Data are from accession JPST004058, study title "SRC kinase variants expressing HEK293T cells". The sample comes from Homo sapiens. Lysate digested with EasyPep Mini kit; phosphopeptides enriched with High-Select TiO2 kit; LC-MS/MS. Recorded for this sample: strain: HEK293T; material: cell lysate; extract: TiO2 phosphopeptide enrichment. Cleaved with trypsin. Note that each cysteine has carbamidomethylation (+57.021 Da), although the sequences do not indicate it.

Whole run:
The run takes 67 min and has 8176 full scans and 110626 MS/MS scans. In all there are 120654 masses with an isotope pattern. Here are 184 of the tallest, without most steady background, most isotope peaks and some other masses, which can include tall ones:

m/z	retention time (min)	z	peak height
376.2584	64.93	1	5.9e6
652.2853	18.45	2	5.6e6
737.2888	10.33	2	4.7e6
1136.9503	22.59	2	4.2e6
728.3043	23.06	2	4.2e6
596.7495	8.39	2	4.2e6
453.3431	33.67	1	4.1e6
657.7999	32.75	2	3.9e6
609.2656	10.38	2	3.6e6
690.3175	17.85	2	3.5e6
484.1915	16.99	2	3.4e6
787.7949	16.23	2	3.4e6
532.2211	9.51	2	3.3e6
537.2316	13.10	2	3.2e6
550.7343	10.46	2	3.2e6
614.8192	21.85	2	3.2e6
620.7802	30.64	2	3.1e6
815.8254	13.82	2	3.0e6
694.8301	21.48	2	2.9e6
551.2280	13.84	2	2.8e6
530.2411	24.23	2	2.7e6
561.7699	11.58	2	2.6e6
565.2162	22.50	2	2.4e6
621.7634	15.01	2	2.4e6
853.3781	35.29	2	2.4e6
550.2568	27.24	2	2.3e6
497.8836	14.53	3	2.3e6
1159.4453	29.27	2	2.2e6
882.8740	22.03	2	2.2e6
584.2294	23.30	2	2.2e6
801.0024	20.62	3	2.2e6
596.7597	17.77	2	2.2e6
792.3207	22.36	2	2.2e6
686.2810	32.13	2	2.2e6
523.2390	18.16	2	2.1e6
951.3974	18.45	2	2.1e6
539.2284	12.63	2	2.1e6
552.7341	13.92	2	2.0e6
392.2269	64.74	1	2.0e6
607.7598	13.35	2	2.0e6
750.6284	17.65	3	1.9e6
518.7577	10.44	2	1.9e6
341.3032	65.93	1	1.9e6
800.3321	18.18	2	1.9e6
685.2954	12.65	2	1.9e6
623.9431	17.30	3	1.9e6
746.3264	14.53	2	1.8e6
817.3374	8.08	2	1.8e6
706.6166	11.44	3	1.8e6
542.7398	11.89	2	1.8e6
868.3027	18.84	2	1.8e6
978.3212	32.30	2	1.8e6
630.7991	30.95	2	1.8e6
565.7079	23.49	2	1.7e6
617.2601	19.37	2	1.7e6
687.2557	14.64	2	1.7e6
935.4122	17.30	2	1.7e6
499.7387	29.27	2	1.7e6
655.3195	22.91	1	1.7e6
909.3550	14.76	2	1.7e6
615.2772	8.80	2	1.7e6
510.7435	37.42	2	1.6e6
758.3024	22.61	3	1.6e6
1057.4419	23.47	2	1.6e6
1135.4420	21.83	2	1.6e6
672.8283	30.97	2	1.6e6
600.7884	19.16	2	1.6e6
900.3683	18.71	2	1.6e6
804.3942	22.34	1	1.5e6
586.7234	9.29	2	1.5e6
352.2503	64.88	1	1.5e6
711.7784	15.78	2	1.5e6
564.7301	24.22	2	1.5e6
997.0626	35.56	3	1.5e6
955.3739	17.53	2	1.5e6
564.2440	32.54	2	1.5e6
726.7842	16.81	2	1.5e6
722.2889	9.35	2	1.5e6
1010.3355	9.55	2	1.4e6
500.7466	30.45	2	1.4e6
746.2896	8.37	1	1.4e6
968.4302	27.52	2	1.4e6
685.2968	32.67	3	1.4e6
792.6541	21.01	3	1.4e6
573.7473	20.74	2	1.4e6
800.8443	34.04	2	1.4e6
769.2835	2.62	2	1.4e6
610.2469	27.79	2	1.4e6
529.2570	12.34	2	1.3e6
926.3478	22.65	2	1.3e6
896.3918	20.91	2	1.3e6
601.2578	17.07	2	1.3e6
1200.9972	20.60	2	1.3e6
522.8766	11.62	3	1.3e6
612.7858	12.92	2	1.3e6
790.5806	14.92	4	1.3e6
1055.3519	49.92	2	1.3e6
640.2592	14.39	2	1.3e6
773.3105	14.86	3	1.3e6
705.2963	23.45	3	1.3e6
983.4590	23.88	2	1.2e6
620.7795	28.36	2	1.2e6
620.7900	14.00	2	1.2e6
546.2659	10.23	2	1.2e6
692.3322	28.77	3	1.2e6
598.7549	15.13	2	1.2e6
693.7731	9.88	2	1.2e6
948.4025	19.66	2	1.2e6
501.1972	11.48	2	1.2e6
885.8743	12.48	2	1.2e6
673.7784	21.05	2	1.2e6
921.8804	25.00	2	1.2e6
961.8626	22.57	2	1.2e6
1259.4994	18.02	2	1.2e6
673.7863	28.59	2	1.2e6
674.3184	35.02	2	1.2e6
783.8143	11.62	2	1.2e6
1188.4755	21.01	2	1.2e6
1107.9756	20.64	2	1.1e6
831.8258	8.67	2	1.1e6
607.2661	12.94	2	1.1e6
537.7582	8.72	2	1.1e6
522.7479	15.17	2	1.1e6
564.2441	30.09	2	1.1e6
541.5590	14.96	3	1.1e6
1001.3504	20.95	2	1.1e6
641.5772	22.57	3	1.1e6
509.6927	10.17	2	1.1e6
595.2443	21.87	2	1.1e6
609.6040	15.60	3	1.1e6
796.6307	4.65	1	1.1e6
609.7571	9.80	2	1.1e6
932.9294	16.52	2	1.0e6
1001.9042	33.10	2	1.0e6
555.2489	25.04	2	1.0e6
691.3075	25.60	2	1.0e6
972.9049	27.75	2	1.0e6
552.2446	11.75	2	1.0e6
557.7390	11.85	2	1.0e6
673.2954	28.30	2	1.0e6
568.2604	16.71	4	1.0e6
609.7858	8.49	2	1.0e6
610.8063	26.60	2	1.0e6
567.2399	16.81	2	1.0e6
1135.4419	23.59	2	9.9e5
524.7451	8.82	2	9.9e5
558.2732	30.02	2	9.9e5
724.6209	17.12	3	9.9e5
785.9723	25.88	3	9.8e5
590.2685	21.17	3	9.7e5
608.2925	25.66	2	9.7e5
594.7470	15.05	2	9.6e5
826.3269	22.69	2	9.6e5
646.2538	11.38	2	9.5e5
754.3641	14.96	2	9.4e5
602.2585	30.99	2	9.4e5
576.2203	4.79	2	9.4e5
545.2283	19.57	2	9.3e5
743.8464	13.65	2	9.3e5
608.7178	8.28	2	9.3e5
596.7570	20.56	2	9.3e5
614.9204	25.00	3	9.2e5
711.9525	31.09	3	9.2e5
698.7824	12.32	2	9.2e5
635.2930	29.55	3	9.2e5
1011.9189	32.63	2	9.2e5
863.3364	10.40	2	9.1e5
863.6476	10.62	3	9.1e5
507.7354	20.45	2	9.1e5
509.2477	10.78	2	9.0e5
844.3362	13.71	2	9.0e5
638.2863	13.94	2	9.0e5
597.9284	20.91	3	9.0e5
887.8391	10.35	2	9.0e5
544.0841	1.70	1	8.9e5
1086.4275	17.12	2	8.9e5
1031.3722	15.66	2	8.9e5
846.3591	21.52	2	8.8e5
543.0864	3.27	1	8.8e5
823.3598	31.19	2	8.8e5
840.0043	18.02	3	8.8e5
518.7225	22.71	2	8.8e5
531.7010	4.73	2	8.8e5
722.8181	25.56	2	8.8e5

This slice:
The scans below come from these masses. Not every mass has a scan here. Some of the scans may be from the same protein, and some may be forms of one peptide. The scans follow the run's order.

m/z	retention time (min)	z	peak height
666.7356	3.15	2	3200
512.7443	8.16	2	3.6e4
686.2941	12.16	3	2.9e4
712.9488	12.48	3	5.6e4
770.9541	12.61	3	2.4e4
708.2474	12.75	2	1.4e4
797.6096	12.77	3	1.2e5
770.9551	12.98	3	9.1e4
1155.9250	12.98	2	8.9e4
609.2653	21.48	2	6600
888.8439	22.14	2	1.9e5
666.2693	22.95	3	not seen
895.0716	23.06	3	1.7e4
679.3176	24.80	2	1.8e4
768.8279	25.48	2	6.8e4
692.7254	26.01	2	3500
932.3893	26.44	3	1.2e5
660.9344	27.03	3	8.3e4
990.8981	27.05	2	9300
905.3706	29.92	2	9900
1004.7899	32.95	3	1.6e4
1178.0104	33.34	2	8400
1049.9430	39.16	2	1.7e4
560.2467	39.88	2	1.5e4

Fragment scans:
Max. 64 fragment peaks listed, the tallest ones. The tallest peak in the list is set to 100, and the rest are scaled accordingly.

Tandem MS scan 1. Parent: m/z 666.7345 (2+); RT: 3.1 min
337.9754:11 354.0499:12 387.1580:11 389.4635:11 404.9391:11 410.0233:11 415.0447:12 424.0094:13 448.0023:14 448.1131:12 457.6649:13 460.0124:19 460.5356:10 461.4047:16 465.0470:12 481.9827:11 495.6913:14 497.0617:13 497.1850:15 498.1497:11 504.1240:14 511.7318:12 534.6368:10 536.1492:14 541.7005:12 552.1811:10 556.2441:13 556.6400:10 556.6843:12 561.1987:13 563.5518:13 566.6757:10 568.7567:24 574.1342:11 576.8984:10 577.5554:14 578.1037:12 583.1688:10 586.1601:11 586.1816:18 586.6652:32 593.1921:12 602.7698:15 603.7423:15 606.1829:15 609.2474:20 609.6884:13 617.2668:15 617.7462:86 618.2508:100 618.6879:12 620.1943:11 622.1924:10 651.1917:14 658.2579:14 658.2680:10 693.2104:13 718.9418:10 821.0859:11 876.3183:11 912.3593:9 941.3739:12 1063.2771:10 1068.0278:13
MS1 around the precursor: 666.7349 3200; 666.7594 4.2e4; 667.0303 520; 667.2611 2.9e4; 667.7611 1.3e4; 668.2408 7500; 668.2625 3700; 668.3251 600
Matched peaks:
* 941.3739 = y(9)
* 536.1492 = b(5)
* 617.7462 = precursor-H3PO4^2+
* 618.2508 = precursor-H3PO4^2+ isotope
Top hit: S[+79.9663]HSGSSSPS[+79.9663]PSR (confidence 20%); S[+79.9663]HSGSSS[+79.9663]PSPSR (confidence 15%); S[+79.9663]HSGSSSPSPS[+79.9663]R (confidence 5%); S[+79.9663]HSGSS[+79.9663]SPSPSR (confidence 5%); none of these (confidence 55%)
Localization is not certain.
Source protein: Serine/arginine repetitive matrix protein 2 (SRRM2, Q9UQ35), if the peptide is right

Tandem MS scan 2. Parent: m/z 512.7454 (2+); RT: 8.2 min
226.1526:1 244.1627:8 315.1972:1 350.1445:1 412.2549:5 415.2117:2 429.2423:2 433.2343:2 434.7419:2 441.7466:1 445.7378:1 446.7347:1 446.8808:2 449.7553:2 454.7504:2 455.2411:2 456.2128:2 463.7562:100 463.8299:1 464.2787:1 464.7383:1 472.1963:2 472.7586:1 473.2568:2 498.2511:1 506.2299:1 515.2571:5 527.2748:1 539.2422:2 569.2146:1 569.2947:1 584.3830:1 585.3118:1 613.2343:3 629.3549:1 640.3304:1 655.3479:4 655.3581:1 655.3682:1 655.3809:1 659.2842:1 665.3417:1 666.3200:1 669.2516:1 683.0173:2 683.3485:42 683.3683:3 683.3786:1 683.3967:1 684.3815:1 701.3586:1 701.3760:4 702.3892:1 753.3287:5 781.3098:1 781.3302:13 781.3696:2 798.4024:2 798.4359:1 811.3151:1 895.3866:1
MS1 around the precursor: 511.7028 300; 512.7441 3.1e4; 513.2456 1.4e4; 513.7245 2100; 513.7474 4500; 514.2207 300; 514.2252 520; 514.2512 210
Matched peaks:
* 244.1627 = y(2)
* 315.1972 = y(3)
* 412.2549 = y(4)
* 701.3760 = y(7)
* 429.2423 = y(8)^2+
* 613.2343 = b(5)
* 781.3302 = b(7)
* 226.1526 = y(2)-H2O
* 683.3683 = y(7)-H2O
* 515.2571 = b(5)-H3PO4
* 683.3485 = b(7)-H3PO4
* 753.3287 = a(7)
* 463.7562 = precursor-H3PO4^2+
Top hit: S[+79.9663]RSTTPAPK (confidence 95%)
Source protein: Serine/arginine repetitive matrix protein 2 (SRRM2, Q9UQ35)

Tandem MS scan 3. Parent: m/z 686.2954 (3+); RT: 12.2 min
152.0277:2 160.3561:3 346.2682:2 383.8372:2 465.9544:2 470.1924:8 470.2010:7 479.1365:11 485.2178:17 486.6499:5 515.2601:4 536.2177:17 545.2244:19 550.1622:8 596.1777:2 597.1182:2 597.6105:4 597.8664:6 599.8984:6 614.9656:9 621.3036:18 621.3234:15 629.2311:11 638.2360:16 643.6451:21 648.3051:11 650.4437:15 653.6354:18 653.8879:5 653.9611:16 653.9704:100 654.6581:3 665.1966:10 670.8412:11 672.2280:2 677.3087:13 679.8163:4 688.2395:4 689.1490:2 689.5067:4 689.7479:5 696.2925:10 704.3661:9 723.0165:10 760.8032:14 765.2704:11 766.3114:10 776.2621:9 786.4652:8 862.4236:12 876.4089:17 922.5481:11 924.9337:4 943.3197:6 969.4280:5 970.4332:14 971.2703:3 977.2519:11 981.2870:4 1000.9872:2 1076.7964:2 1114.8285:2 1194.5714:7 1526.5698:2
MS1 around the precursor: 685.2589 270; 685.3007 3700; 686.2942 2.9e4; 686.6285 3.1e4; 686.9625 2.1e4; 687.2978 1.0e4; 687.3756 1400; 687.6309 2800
Matched peaks:
* 969.4280 = y(9)
* 485.2178 = y(9)^2+
* 1194.5714 = y(11)
* 470.2010 = b(5)
* 696.2925 = b(7)
* 536.2177 = b(10)-NH3^2+
* 653.6354 = precursor-H3PO4^3+
Top hit: HASSSPES[+79.9663]PKPAPAPGS[+79.9663]HR (confidence 70%); HASSS[+79.9663]PESPKPAPAPGS[+79.9663]HR (confidence 10%); HAS[+79.9663]SSPESPKPAPAPGS[+79.9663]HR (confidence 5%); none of these (confidence 15%)
Localization is not certain.
Source protein: Serine/arginine repetitive matrix protein 2 (SRRM2, Q9UQ35)

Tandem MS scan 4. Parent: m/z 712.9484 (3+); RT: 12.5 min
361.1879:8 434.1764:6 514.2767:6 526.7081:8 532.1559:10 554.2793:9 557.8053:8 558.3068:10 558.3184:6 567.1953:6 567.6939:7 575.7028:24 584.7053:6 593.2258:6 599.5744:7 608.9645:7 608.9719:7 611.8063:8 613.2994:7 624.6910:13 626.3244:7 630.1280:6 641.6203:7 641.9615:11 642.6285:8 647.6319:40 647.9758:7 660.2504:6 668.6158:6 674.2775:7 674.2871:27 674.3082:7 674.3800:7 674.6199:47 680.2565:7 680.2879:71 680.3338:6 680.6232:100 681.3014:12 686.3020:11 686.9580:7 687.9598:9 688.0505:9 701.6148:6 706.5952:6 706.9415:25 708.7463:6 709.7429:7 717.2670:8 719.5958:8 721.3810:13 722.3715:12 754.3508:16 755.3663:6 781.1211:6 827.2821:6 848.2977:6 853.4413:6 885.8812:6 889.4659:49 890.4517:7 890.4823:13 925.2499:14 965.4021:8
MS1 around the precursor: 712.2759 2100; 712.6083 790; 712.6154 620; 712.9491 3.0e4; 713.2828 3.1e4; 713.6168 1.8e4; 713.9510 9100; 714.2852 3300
Matched peaks: none made
Top hit: unassigned

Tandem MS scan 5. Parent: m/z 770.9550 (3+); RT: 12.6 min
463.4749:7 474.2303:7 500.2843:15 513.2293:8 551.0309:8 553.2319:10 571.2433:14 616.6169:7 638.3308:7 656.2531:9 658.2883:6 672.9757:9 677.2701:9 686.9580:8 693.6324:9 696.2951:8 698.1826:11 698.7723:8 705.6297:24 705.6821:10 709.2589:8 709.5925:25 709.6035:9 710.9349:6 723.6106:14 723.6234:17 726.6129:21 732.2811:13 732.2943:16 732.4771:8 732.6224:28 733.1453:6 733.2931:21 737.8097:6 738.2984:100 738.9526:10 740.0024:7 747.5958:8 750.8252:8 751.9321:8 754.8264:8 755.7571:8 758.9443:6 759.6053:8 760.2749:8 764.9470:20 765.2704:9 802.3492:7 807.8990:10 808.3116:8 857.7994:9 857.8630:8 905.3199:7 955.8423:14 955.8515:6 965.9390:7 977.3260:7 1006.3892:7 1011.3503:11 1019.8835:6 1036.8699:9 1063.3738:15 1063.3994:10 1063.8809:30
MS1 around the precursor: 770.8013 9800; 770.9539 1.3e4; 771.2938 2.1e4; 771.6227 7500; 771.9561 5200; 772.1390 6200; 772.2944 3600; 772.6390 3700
Matched peaks:
* 500.2843 = y(4)
* 755.7571 = y(11)^2+
* 905.3199 = y(14)^2+
* 955.8423 = y(15)^2+
* 1019.8835 = y(16)^2+
* 1063.3738 = y(17)^2+
* 709.2589 = y(17)^3+
* 1011.3503 = y(16)-NH3^2+
* 571.2433 = b(6)-H2O
* 738.2984 = precursor-H3PO4^3+
* 764.9470 = precursor-H2O^3+
* 765.2704 = precursor-NH3^3+
* 1063.8809 = y(17)^2+ isotope
Top hit: GQSQTSPDHRS[+79.9663]DTS[+79.9663]S[+79.9663]PEVR (confidence 20%); GQSQTSPDHRSDT[+79.9663]S[+79.9663]S[+79.9663]PEVR (confidence 10%); GQSQTS[+79.9663]PDHRSDTS[+79.9663]S[+79.9663]PEVR (confidence 10%); GQSQTS[+79.9663]PDHRS[+79.9663]DTSS[+79.9663]PEVR (confidence 10%); none of these (confidence 50%)
Localization is not certain.
Source protein: Serine/arginine repetitive matrix protein 2 (SRRM2, Q9UQ35), if the peptide is right

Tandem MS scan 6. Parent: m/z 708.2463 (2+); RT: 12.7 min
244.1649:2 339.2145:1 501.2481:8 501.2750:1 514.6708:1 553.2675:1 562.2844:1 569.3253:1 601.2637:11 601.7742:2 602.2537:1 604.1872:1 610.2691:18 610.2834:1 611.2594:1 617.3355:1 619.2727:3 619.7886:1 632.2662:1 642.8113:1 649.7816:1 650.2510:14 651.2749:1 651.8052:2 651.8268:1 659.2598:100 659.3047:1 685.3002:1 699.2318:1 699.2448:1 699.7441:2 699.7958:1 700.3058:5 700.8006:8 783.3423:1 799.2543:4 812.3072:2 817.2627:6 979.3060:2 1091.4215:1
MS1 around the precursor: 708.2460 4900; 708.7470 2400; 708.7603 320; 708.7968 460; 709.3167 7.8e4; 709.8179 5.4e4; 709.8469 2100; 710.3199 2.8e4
Matched peaks:
* 244.1649 = y(2)
* 501.2481 = y(4)
* 812.3072 = y(7)
* 979.3060 = y(8)
* 604.1872 = b(4)
* 339.2145 = b(3)-H3PO4
* 817.2627 = b(7)-H3PO4
* 659.2598 = precursor-H3PO4^2+
* 699.2448 = precursor-H2O^2+
* 699.7441 = precursor-H2O^2+ isotope
Top hit: RS[+79.9663]LS[+79.9663]GSS[+79.9663]PCPK (confidence 35%); RS[+79.9663]LS[+79.9663]GS[+79.9663]SPCPK (confidence 5%); none of these (confidence 60%)
Localization is not certain.
Source protein: Serine/arginine repetitive matrix protein 2 (SRRM2, Q9UQ35), if the peptide is right

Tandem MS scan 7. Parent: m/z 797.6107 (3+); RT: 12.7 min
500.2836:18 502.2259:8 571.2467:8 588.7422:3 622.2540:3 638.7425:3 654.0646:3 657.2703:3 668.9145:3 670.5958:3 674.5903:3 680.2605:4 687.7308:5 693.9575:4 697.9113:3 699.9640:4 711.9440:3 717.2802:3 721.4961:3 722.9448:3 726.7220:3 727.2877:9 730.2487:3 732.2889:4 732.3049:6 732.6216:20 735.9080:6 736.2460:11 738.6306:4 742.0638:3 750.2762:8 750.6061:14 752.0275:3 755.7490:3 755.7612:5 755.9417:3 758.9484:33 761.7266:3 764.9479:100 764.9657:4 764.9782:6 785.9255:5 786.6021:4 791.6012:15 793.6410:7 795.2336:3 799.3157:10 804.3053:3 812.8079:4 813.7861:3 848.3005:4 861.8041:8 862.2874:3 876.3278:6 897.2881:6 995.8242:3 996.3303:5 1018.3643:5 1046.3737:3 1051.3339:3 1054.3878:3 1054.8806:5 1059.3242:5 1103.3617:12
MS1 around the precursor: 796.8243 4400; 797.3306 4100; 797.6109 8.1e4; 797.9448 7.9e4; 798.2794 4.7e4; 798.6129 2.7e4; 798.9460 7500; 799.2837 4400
Matched peaks:
* 500.2836 = y(4)
* 755.7612 = y(11)^2+
* 861.8041 = y(13)^2+
* 995.8242 = y(15)^2+
* 1103.3617 = y(17)^2+
* 502.2259 = b(5)
* 1018.3643 = b(9)
* 1059.3242 = b(17)^2+
* 812.8079 = y(13)-H3PO4^2+
* 1051.3339 = y(16)-NH3^2+
* 1054.3878 = y(17)-H3PO4^2+
* 571.2467 = b(6)-H3PO4
* 813.7861 = b(14)-H3PO4^2+
* 897.2881 = b(15)-H3PO4^2+
* 764.9479 = precursor-H3PO4^3+
* 791.6012 = precursor-H2O^3+
* 996.3303 = y(15)^2+ isotope
* 1054.8806 = y(17)-H3PO4^2+ isotope
Top hit: GQSQTS[+79.9663]PDHRS[+79.9663]DTS[+79.9663]S[+79.9663]PEVR (confidence 60%); GQSQTS[+79.9663]PDHRS[+79.9663]DT[+79.9663]SS[+79.9663]PEVR (confidence 20%); GQSQTS[+79.9663]PDHRSDT[+79.9663]S[+79.9663]S[+79.9663]PEVR (confidence 10%)
Localization is not certain.
Source protein: Serine/arginine repetitive matrix protein 2 (SRRM2, Q9UQ35)

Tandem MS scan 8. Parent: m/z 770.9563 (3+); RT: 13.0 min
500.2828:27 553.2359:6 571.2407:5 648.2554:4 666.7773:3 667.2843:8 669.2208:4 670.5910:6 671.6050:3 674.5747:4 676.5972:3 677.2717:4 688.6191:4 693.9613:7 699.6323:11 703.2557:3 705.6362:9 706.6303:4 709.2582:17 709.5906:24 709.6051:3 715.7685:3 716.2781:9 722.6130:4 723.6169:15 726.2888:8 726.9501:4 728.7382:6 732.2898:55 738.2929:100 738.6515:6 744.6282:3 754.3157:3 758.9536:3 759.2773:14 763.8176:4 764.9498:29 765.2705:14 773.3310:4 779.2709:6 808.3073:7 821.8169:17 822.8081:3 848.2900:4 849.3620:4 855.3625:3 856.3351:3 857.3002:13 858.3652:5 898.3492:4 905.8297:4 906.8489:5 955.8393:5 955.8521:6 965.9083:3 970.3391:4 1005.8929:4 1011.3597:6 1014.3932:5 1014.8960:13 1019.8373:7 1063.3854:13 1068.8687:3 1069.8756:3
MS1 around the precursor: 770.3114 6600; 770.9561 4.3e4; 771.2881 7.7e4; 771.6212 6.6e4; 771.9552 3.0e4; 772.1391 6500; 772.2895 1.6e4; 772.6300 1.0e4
Matched peaks:
* 500.2828 = y(4)
* 667.2843 = y(5)
* 754.3157 = y(6)
* 855.3625 = y(7)
* 715.7685 = y(11)^2+
* 821.8169 = y(13)^2+
* 955.8393 = y(15)^2+
* 1063.3854 = y(17)^2+
* 709.2582 = y(17)^3+
* 669.2208 = b(6)
* 779.2709 = b(13)^2+
* 1068.8687 = b(18)^2+
* 856.3351 = y(14)-H3PO4^2+
* 906.8489 = y(15)-H3PO4^2+
* 1011.3597 = y(16)-NH3^2+
* 1014.3932 = y(17)-H3PO4^2+
* 571.2407 = b(6)-H3PO4
* 857.3002 = b(15)-H3PO4^2+
* 905.8297 = b(16)-H3PO4^2+
* 970.3391 = b(17)-H3PO4^2+
* 738.2929 = precursor-H3PO4^3+
* 764.9498 = precursor-H2O^3+
* 765.2705 = precursor-NH3^3+
* 709.5906 = y(17)^3+ isotope
Top hit: GQSQTS[+79.9663]PDHRS[+79.9663]DTSS[+79.9663]PEVR (confidence 90%)
Source protein: Serine/arginine repetitive matrix protein 2 (SRRM2, Q9UQ35)

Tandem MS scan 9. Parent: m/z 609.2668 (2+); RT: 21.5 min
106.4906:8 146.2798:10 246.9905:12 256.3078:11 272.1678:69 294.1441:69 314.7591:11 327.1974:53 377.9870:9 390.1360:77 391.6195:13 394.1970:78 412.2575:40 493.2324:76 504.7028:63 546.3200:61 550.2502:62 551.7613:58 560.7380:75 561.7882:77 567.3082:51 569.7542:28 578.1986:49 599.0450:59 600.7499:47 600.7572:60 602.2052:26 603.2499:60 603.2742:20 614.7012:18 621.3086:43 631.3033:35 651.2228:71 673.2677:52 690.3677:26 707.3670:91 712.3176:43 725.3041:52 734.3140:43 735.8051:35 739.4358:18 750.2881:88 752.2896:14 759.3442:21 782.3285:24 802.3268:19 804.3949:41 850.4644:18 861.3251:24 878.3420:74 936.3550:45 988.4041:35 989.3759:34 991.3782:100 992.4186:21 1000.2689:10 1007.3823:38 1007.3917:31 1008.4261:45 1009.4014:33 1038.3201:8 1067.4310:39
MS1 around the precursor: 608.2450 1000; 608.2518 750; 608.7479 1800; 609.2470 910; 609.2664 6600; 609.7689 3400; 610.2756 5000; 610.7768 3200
Matched peaks:
* 390.1360 = y(2)
* 651.2228 = y(4)
* 750.2881 = y(5)
* 878.3420 = y(6)
* 1007.3917 = y(7)
* 560.7380 = y(8)^2+
* 567.3082 = b(5)
* 861.3251 = y(6)-NH3
* 989.3759 = y(7)-H2O
* 600.7572 = precursor-NH3^2+
Top hit: PLEQVTCY[+79.9663]K (confidence 99%)
Source protein: Cleavage and polyadenylation specificity factor subunit 4 (CPSF4, O95639)

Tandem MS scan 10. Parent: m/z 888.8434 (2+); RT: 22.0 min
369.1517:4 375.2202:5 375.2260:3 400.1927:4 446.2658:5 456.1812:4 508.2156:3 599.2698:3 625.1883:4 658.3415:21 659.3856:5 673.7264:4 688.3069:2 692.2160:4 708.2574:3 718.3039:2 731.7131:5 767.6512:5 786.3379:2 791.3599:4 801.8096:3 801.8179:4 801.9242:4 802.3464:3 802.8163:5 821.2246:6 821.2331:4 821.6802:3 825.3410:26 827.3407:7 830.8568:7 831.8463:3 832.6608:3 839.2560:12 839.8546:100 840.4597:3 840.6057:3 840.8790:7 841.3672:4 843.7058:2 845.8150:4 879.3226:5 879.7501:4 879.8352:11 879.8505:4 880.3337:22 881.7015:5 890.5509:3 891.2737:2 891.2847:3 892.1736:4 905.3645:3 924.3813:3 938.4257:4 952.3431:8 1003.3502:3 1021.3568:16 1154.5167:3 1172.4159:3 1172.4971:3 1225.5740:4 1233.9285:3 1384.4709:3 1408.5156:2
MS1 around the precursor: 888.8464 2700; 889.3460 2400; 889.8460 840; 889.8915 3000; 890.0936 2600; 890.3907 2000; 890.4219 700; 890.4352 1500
Matched peaks:
* 375.2260 = y(3)
* 446.2658 = y(4)
* 658.3415 = y(6)
* 825.3410 = y(7)
* 938.4257 = y(8)
* 1154.5167 = y(10)
* 1408.5156 = y(12)
* 801.8096 = y(14)^2+
* 369.1517 = b(4)
* 456.1812 = b(5)
* 839.2560 = b(8)
* 952.3431 = b(9)
* 840.4597 = y(8)-H3PO4
* 692.2160 = b(7)-H2O
* 821.2331 = b(8)-H2O
* 1021.3568 = b(10)-H3PO4
* 1384.4709 = b(13)-H2O
* 839.8546 = precursor-H3PO4^2+
* 879.8352 = precursor-H2O^2+
* 880.3337 = precursor-NH3^2+
Top hit: SSGHSS[+79.9663]SELS[+79.9663]PDAVEK (confidence 65%); SSGHSSS[+79.9663]ELS[+79.9663]PDAVEK (confidence 20%); SSGHS[+79.9663]SSELS[+79.9663]PDAVEK (confidence 15%)
Localization is not certain.
Source protein: Serine/arginine repetitive matrix protein 2 (SRRM2, Q9UQ35)

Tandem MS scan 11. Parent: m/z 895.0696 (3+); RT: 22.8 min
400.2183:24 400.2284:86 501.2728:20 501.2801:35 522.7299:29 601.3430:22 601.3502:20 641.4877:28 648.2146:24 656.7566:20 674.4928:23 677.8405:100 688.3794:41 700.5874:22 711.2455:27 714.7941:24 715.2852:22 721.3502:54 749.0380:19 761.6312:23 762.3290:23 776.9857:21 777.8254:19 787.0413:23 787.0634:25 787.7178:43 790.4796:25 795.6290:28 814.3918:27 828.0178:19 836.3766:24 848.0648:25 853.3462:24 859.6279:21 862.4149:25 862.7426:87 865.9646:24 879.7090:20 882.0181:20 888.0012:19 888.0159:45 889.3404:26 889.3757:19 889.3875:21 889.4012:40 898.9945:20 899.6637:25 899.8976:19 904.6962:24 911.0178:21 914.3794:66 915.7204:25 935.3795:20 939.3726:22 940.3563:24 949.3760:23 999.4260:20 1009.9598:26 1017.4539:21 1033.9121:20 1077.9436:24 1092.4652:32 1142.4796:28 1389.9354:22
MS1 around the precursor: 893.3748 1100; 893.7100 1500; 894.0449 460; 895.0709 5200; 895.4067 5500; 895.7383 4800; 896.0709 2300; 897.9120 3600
Matched peaks:
* 400.2284 = y(3)
* 501.2801 = y(4)
* 677.8405 = y(12)^2+
* 721.3502 = y(13)^2+
* 777.8254 = b(14)^2+
* 1142.4796 = b(21)^2+
* 656.7566 = b(12)-NH3^2+
* 1033.9121 = b(19)-NH3^2+
* 862.4149 = precursor-H3PO4^3+
* 889.3875 = precursor-NH3^3+
Top hit: S[+79.9663]GT[+79.9663]PPRQGSITSPQANEQSVTPQR (confidence 20%); S[+79.9663]GTPPRQGS[+79.9663]ITSPQANEQSVTPQR (confidence 10%); SGT[+79.9663]PPRQGS[+79.9663]ITSPQANEQSVTPQR (confidence 10%); SGT[+79.9663]PPRQGSITS[+79.9663]PQANEQSVTPQR (confidence 10%); none of these (confidence 50%)
Localization is not certain.
Source protein: Serine/arginine repetitive matrix protein 2 (SRRM2, Q9UQ35), if the peptide is right

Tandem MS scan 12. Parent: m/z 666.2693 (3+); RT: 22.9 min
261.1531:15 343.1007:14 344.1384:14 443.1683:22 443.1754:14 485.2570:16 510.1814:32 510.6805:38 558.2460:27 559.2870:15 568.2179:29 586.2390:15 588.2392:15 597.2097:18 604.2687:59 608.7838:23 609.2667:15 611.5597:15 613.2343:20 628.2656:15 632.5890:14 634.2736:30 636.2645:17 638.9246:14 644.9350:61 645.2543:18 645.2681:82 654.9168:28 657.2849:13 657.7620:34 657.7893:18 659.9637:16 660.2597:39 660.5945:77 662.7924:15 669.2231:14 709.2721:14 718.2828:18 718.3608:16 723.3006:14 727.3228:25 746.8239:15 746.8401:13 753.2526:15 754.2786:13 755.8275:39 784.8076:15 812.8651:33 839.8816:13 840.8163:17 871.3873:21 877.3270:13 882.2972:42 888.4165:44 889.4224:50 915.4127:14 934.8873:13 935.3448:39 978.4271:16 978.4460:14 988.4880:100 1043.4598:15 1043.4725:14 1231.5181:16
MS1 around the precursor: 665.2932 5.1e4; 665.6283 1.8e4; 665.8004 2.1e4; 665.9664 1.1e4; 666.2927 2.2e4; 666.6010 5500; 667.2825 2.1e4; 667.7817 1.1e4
Matched peaks:
* 753.2526 = y(5)
* 882.2972 = y(6)
* 510.1814 = y(7)^2+
* 718.2828 = b(6)
* 978.4271 = b(8)
* 558.2460 = b(9)^2+
* 644.9350 = precursor-CH4SO^3+
* 660.2597 = precursor-H2O^3+
* 660.5945 = precursor-NH3^3+
* 510.6805 = y(7)^2+ isotope
* 645.2681 = precursor-CH4SO^3+ isotope
Top hit: KGDQCEFLHEY[+79.9663]DM[+15.9949]TK (confidence 90%)
Source protein: Cleavage and polyadenylation specificity factor subunit 4 (CPSF4, O95639)

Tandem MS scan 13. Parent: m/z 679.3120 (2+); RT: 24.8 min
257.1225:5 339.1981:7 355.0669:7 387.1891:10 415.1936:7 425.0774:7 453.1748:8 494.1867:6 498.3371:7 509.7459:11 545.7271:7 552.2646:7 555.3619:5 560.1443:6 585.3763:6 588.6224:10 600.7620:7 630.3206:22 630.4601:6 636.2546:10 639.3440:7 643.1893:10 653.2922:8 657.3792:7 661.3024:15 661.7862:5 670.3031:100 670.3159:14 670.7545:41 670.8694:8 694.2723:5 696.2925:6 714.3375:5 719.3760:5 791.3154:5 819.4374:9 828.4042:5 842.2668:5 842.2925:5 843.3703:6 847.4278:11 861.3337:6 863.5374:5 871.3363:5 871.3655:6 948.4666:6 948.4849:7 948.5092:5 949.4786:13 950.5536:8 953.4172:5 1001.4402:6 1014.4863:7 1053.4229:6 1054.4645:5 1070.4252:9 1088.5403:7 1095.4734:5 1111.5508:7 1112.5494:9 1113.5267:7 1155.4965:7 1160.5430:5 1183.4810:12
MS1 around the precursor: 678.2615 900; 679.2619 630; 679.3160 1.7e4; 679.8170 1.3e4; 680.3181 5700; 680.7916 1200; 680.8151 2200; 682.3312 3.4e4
Matched peaks:
* 498.3371 = y(4)
* 585.3763 = y(5)
* 828.4042 = y(6)
* 415.1936 = b(3)
* 1070.4252 = b(8)
* 1183.4810 = b(9)
* 1054.4645 = y(8)-H2O
* 842.2668 = b(6)-H2O
* 630.3206 = precursor-H3PO4^2+
* 670.3031 = precursor-H2O^2+
Top hit: EREDY[+79.9663]SPLIR (confidence 98%)
Source protein: Ubiquitin-protein ligase E3A (UBE3A, Q05086)

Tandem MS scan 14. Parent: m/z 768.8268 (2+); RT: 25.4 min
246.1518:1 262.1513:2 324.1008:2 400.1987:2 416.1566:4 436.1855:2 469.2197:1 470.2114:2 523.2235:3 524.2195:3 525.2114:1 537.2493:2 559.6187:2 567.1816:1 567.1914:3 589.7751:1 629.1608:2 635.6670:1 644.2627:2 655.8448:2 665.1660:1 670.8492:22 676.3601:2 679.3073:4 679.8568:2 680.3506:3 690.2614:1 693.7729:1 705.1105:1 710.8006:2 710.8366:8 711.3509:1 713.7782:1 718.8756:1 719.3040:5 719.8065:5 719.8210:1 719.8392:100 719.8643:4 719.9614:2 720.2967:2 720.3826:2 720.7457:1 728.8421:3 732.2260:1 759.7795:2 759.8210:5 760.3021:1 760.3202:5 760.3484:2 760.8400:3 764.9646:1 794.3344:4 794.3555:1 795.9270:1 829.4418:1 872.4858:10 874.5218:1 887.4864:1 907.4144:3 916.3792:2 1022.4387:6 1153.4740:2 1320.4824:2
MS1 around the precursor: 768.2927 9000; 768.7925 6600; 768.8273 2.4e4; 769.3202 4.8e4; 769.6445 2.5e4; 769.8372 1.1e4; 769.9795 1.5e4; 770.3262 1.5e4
Matched peaks:
* 262.1513 = y(2)
* 676.3601 = y(6)
* 872.4858 = y(8)
* 324.1008 = b(2)
* 665.1660 = b(5)
* 1022.4387 = y(9)-NH3
* 400.1987 = b(4)-H3PO4
* 567.1914 = b(5)-H3PO4
* 719.8392 = precursor-H3PO4^2+
* 759.8210 = precursor-H2O^2+
* 760.3202 = precursor-NH3^2+
Top hit: S[+79.9663]RSSS[+79.9663]PVTELASR (confidence 50%); SRS[+79.9663]SS[+79.9663]PVTELASR (confidence 15%); SRSS[+79.9663]S[+79.9663]PVTELASR (confidence 15%); none of these (confidence 20%)
Localization is not certain.
Source protein: Serine/arginine repetitive matrix protein 2 (SRRM2, Q9UQ35), if the peptide is right

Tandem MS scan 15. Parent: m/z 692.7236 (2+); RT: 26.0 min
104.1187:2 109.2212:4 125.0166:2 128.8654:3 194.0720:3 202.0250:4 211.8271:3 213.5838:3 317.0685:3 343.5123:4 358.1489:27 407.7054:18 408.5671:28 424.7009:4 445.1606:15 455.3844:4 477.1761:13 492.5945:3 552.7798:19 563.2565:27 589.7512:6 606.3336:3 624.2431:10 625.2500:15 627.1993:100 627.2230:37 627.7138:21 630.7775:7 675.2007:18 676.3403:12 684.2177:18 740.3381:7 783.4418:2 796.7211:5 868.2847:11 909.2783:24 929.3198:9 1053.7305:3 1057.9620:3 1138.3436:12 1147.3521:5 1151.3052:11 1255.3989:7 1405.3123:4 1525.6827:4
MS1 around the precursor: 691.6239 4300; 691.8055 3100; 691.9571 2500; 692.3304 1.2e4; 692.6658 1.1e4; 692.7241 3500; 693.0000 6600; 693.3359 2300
Matched peaks:
* 477.1761 = y(3)
* 624.2431 = y(4)
* 627.1993 = y(8)^2+
* 358.1489 = b(3)
* 1151.3052 = b(7)
* 1138.3436 = y(7)-H2O
* 684.2177 = precursor-NH3^2+
Top hit: MPECY[+79.9663]FY[+79.9663]SK (confidence 90%); MPECY[+79.9663]FYS[+79.9663]K (confidence 10%)
Localization is not certain.
Source protein: Cleavage and polyadenylation specificity factor subunit 4 (CPSF4, O95639) (or a close relative)

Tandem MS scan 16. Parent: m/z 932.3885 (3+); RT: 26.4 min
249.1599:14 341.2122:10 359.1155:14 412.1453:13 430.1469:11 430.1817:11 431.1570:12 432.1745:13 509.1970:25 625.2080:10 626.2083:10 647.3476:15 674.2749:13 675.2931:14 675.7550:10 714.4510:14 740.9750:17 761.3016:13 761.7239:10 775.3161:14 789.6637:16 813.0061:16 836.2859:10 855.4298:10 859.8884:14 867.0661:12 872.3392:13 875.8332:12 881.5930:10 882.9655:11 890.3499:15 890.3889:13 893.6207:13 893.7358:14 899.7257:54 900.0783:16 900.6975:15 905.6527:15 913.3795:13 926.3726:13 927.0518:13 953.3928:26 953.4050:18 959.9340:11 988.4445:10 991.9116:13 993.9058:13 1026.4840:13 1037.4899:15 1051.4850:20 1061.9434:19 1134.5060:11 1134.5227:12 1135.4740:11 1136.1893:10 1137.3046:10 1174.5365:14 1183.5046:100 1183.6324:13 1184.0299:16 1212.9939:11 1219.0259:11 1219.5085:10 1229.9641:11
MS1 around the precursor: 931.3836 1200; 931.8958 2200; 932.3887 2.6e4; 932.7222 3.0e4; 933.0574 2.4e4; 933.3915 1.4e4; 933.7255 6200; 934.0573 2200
Matched peaks:
* 775.3161 = y(13)^2+
* 953.4050 = y(17)^2+
* 1183.5046 = y(21)^2+
* 1219.0259 = y(22)^2+
* 913.3795 = y(25)^3+
* 359.1155 = b(4)
* 674.2749 = b(7)
* 761.3016 = b(8)
* 890.3499 = b(9)
* 859.8884 = b(17)^2+
* 991.9116 = b(19)^2+
* 1134.5060 = y(21)-H3PO4^2+
* 412.1453 = b(5)-H2O
* 509.1970 = b(6)-H2O
* 872.3392 = b(9)-H2O
* 1229.9641 = b(23)-H2O^2+
* 899.7257 = precursor-H3PO4^3+
* 926.3726 = precursor-H2O^3+
Top hit: GEGDAPFSEPGTTSTQRPS[+79.9663]S[+79.9663]PETATK (confidence 20%); GEGDAPFSEPGTTSTQRPSS[+79.9663]PETAT[+79.9663]K (confidence 15%); GEGDAPFSEPGTTSTQRPSS[+79.9663]PET[+79.9663]ATK (confidence 10%); GEGDAPFSEPGTTS[+79.9663]TQRPSS[+79.9663]PETATK (confidence 10%); none of these (confidence 45%)
Localization is not certain.
Source protein: Serine/arginine repetitive matrix protein 2 (SRRM2, Q9UQ35), if the peptide is right

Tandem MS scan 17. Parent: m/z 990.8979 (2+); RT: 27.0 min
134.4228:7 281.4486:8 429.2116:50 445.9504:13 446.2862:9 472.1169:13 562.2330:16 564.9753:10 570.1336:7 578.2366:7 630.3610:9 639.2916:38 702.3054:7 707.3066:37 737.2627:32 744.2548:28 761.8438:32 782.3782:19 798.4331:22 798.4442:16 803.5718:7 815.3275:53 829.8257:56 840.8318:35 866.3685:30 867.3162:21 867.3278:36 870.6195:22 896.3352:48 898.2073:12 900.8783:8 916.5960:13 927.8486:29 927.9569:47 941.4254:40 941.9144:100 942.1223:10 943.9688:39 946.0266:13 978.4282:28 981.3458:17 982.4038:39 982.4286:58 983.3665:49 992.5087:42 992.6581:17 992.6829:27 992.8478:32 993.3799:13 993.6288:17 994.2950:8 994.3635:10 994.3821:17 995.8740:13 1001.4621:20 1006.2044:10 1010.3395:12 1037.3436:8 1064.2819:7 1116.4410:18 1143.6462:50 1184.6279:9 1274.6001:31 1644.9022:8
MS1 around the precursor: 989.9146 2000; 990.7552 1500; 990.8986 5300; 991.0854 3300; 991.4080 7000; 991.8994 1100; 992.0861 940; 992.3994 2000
Matched peaks:
* 737.2627 = y(5)
* 1116.4410 = y(8)
* 840.8318 = y(12)^2+
* 429.2116 = b(4)
* 978.4282 = b(8)
* 867.3162 = b(13)^2+
* 941.9144 = precursor-H3PO4^2+
Top hit: KGDQCEFLHEY[+79.9663]DMTK (confidence 90%)
Source protein: Cleavage and polyadenylation specificity factor subunit 4 (CPSF4, O95639)

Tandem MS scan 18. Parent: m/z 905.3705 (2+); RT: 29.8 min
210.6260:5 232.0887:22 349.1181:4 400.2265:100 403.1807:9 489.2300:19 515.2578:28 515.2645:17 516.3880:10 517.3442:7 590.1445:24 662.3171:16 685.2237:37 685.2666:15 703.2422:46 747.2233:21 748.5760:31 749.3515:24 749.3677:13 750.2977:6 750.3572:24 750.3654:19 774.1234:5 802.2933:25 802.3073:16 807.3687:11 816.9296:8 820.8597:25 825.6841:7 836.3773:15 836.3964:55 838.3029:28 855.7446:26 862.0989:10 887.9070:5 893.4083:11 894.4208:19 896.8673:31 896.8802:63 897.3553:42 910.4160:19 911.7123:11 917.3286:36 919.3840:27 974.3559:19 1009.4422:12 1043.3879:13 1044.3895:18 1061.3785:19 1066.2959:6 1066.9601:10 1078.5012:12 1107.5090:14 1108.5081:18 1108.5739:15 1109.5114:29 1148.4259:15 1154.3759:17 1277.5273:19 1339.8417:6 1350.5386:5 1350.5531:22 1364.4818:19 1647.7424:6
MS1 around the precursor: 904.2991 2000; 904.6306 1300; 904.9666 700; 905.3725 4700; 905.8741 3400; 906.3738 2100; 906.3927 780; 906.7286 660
Matched peaks:
* 400.2265 = y(3)
* 515.2578 = y(4)
* 662.3171 = y(5)
* 749.3515 = y(6)
* 836.3964 = y(7)
* 893.4083 = y(8)
* 1107.5090 = y(10)
* 1350.5386 = y(11)
* 703.2422 = b(6)
* 802.3073 = b(7)
* 917.3286 = b(8)
* 974.3559 = b(9)
* 1061.3785 = b(10)
* 1148.4259 = b(11)
* 685.2237 = b(6)-H2O
* 1043.3879 = b(10)-H2O
* 896.8673 = precursor-NH3^2+
* 403.1807 = int. ISDS
* 1108.5081 = y(10) isotope
Top hit: GISDSY[+79.9663]VDGSSFDPQR (confidence 99%)
Source protein: Serine/arginine repetitive matrix protein 2 (SRRM2, Q9UQ35)

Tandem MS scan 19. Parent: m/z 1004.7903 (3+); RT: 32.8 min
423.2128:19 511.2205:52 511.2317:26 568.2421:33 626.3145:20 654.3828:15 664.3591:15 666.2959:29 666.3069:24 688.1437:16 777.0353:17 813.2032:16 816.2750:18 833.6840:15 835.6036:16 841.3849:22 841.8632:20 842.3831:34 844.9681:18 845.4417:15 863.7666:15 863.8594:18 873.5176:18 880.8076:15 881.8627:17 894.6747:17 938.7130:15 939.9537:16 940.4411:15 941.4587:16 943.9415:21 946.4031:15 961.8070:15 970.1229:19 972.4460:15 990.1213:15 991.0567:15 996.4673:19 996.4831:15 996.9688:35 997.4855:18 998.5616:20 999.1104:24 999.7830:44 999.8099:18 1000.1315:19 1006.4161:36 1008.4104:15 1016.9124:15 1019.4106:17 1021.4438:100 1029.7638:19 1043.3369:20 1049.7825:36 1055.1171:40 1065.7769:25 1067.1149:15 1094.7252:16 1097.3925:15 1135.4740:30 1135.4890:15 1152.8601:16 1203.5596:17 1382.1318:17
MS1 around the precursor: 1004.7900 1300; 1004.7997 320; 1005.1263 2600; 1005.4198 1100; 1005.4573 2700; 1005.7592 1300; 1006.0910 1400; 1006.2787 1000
Matched peaks:
* 1021.4438 = y(9)
* 511.2205 = y(9)^2+
* 1135.4740 = y(10)
* 568.2421 = y(10)^2+
* 666.3069 = y(12)^2+
* 845.4417 = b(9)
* 423.2128 = b(9)^2+
* 841.3849 = b(16)^2+
* 996.4673 = b(19)^2+
* 999.1104 = precursor-NH3^3+
* 996.9688 = b(19)^2+ isotope
Top hit: HGGSPQPLATT[+79.9663]PLSQEPVNPPSEAS[+79.9663]PTR (confidence 25%); HGGSPQPLAT[+79.9663]TPLSQEPVNPPSEAS[+79.9663]PTR (confidence 10%); HGGS[+79.9663]PQPLATTPLSQEPVNPPSEAS[+79.9663]PTR (confidence 5%); HGGSPQPLATTPLS[+79.9663]QEPVNPPSEAS[+79.9663]PTR (confidence 5%); none of these (confidence 55%)
Localization is not certain.
Source protein: Serine/arginine repetitive matrix protein 2 (SRRM2, Q9UQ35), if the peptide is right

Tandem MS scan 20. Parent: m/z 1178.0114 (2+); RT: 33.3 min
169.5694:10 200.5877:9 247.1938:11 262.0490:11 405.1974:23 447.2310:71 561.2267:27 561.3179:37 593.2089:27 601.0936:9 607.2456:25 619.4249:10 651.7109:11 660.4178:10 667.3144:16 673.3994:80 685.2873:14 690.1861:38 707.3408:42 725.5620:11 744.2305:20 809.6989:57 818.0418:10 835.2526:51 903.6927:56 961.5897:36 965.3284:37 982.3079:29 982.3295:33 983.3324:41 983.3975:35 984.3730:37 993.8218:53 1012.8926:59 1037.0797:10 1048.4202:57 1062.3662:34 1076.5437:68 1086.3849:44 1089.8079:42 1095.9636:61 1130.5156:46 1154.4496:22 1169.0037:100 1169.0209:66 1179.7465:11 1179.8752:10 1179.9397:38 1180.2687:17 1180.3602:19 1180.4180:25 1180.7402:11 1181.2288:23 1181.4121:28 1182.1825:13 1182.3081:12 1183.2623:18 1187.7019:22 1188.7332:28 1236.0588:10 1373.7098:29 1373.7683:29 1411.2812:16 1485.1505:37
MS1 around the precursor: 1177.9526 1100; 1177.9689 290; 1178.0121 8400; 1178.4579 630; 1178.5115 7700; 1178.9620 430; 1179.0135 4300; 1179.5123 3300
Matched peaks:
* 447.2310 = y(4)
* 673.3994 = y(6)
* 1076.5437 = y(10)
* 1373.7098 = y(13)
* 982.3295 = b(8)
* 1180.4180 = b(10)
* 1095.9636 = y(20)-NH3^2+
* 1062.3662 = b(9)-NH3
* 1169.0037 = precursor-H2O^2+
* 983.3324 = b(8) isotope
* 1181.4121 = b(10) isotope
Top hit: FQSDSSSY[+79.9663]PTVDSNSLLGQSR (confidence 85%); none of these (confidence 15%)
Source protein: Serine/arginine repetitive matrix protein 2 (SRRM2, Q9UQ35)

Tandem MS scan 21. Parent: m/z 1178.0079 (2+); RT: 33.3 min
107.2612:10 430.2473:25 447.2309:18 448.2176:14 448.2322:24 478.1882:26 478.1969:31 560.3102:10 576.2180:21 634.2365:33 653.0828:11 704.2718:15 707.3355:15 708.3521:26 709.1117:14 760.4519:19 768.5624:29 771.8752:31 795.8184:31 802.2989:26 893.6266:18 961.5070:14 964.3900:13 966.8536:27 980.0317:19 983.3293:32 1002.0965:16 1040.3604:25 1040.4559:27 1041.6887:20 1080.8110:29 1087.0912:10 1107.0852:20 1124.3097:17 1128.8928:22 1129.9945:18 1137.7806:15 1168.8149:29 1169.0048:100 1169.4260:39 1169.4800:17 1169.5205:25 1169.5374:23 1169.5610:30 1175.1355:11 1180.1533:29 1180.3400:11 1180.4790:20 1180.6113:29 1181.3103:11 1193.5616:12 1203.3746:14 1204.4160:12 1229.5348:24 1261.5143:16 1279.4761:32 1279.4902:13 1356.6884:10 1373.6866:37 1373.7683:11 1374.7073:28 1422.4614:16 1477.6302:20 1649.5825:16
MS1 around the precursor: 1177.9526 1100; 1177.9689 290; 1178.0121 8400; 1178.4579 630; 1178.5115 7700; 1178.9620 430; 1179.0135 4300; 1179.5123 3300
Matched peaks:
* 447.2309 = y(4)
* 560.3102 = y(5)
* 961.5070 = y(9)
* 1373.6866 = y(13)
* 1040.4559 = y(19)^2+
* 478.1969 = b(4)
* 1279.4902 = b(11)
* 1356.6884 = y(13)-NH3
* 634.2365 = b(6)-H2O
* 1169.0048 = precursor-H2O^2+
* 1169.4800 = precursor-NH3^2+
Top hit: FQSDSSSY[+79.9663]PTVDSNSLLGQSR (confidence 70%); FQSDSS[+79.9663]SYPTVDSNSLLGQSR (confidence 5%); FQSDS[+79.9663]SSYPTVDSNSLLGQSR (confidence 5%); none of these (confidence 20%)
Localization is not certain.
Source protein: Serine/arginine repetitive matrix protein 2 (SRRM2, Q9UQ35)

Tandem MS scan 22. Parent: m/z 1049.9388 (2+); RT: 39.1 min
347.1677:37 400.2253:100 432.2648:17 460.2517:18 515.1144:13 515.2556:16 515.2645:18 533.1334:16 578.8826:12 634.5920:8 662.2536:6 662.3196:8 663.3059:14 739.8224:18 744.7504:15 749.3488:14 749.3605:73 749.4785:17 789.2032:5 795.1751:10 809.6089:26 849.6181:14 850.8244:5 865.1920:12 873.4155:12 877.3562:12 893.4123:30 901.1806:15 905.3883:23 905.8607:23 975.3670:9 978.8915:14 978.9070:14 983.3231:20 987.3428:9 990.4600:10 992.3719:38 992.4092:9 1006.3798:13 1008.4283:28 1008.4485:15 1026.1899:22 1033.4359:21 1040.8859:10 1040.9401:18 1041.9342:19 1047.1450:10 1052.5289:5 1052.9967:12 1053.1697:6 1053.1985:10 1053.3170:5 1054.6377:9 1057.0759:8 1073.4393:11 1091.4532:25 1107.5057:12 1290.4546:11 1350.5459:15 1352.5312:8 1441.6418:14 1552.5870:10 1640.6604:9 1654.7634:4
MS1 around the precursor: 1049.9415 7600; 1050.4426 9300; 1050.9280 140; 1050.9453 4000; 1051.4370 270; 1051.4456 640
Relative to scan 18, this peptide measures about 289.14 Da heavier. Recurring here: that scan's y(3), y(4), y(6), y(8) and y(10). Moved by the same mass: that scan's b(6) to 992.3719 (b(9) here), b(7) to 1091.4532 (b(10) here).
Matched peaks:
* 400.2253 = y(3)
* 515.2556 = y(4)
* 749.3605 = y(6)
* 893.4123 = y(8)
* 1008.4283 = y(9)
* 1107.5057 = y(10)
* 1552.5870 = y(13)
* 978.9070 = y(17)^2+
* 347.1677 = b(4)
* 460.2517 = b(5)
* 662.3196 = b(7)
* 749.3488 = b(8)
* 992.3719 = b(9)
* 1091.4532 = b(10)
* 1350.5459 = b(13)
* 1073.4393 = b(10)-H2O
* 1040.9401 = precursor-H2O^2+
Top hit: AAFGISDSY[+79.9663]VDGSSFDPQR (confidence 99%)
Source protein: Serine/arginine repetitive matrix protein 2 (SRRM2, Q9UQ35)

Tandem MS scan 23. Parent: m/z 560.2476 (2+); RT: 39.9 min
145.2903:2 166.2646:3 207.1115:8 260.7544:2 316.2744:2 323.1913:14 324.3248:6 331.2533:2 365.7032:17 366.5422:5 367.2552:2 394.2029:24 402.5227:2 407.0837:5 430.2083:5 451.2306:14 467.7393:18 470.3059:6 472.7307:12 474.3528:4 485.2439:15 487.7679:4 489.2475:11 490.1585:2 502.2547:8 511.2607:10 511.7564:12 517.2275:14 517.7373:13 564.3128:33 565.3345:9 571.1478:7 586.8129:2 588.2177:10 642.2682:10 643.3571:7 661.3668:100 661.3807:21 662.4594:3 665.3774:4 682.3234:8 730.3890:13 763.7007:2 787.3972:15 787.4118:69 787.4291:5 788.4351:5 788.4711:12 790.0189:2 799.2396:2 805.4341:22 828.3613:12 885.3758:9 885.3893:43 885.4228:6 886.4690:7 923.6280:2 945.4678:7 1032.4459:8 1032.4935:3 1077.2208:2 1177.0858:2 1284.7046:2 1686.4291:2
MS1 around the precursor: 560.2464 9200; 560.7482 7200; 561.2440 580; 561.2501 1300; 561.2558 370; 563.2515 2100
Matched peaks:
* 451.2306 = y(3)
* 564.3128 = y(4)
* 661.3668 = y(5)
* 828.3613 = y(6)
* 885.3893 = y(7)
* 1032.4459 = y(8)
* 643.3571 = y(5)-H2O
* 730.3890 = y(6)-H3PO4
* 365.7032 = y(6)-H3PO4^2+
* 787.4118 = y(7)-H3PO4
* 394.2029 = y(7)-H3PO4^2+
* 467.7393 = y(8)-H3PO4^2+
* 207.1115 = a(2)
* 511.2607 = precursor-H3PO4^2+
Top hit: SFGS[+79.9663]PLEFR (confidence 99%)
Source protein: Serine/arginine repetitive matrix protein 2 (SRRM2, Q9UQ35)

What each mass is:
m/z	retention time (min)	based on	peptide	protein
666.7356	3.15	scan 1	S[+79.9663]HSGSSSPS[+79.9663]PSR (only a guess)	SRRM2, if the peptide is right
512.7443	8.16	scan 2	S[+79.9663]RSTTPAPK	SRRM2
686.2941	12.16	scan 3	HASSSPES[+79.9663]PKPAPAPGS[+79.9663]HR (site uncertain)	SRRM2
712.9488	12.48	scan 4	unknown	-
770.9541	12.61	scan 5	GQSQTSPDHRS[+79.9663]DTS[+79.9663]S[+79.9663]PEVR (only a guess)	SRRM2, if the peptide is right
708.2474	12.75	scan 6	RS[+79.9663]LS[+79.9663]GSS[+79.9663]PCPK (only a guess)	SRRM2, if the peptide is right
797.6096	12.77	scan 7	GQSQTS[+79.9663]PDHRS[+79.9663]DTS[+79.9663]S[+79.9663]PEVR (site uncertain)	SRRM2
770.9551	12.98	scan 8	GQSQTS[+79.9663]PDHRS[+79.9663]DTSS[+79.9663]PEVR	SRRM2
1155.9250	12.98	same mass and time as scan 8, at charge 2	GQSQTS[+79.9663]PDHRS[+79.9663]DTSS[+79.9663]PEVR	SRRM2
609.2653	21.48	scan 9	PLEQVTCY[+79.9663]K	CPSF4
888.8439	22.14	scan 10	SSGHSS[+79.9663]SELS[+79.9663]PDAVEK (site uncertain)	SRRM2
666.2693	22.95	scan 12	KGDQCEFLHEY[+79.9663]DM[+15.9949]TK	CPSF4
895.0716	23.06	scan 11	S[+79.9663]GT[+79.9663]PPRQGSITSPQANEQSVTPQR (only a guess)	SRRM2, if the peptide is right
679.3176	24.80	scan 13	EREDY[+79.9663]SPLIR	UBE3A
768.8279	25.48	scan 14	S[+79.9663]RSSS[+79.9663]PVTELASR (uncertain)	SRRM2, if the peptide is right
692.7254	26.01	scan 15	MPECY[+79.9663]FY[+79.9663]SK (site uncertain)	CPSF4 (or a close relative)
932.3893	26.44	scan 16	GEGDAPFSEPGTTSTQRPS[+79.9663]S[+79.9663]PETATK (only a guess)	SRRM2, if the peptide is right
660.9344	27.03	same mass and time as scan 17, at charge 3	KGDQCEFLHEY[+79.9663]DMTK	CPSF4
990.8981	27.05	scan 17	KGDQCEFLHEY[+79.9663]DMTK	CPSF4
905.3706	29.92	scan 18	GISDSY[+79.9663]VDGSSFDPQR	SRRM2
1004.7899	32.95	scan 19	HGGSPQPLATT[+79.9663]PLSQEPVNPPSEAS[+79.9663]PTR (only a guess)	SRRM2, if the peptide is right
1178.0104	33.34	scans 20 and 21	FQSDSSSY[+79.9663]PTVDSNSLLGQSR	SRRM2
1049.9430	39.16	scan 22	AAFGISDSY[+79.9663]VDGSSFDPQR	SRRM2
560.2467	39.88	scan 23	SFGS[+79.9663]PLEFR	SRRM2

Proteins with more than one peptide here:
- Scans 2, 3, 7, 8, 10, 18, 20, 21, 22 and 23: 8 peptides of Serine/arginine repetitive matrix protein 2 (SRRM2, Q9UQ35). These scans cover residues 137-155, 248-256, 433-451, 1059-1077, 1138-1158, 1326-1334 and 1378-1393 of its 2752 residues. Scans 1, 5, 6, 11, 14, 16 and 19 may belong here too.
- Scans 9, 12, 15 and 17: 3 peptides of Cleavage and polyadenylation specificity factor subunit 4 (CPSF4, O95639). These scans cover residues 78-101 and 239-247 of its 269 residues. 1 of the peptides could also come from a close relative.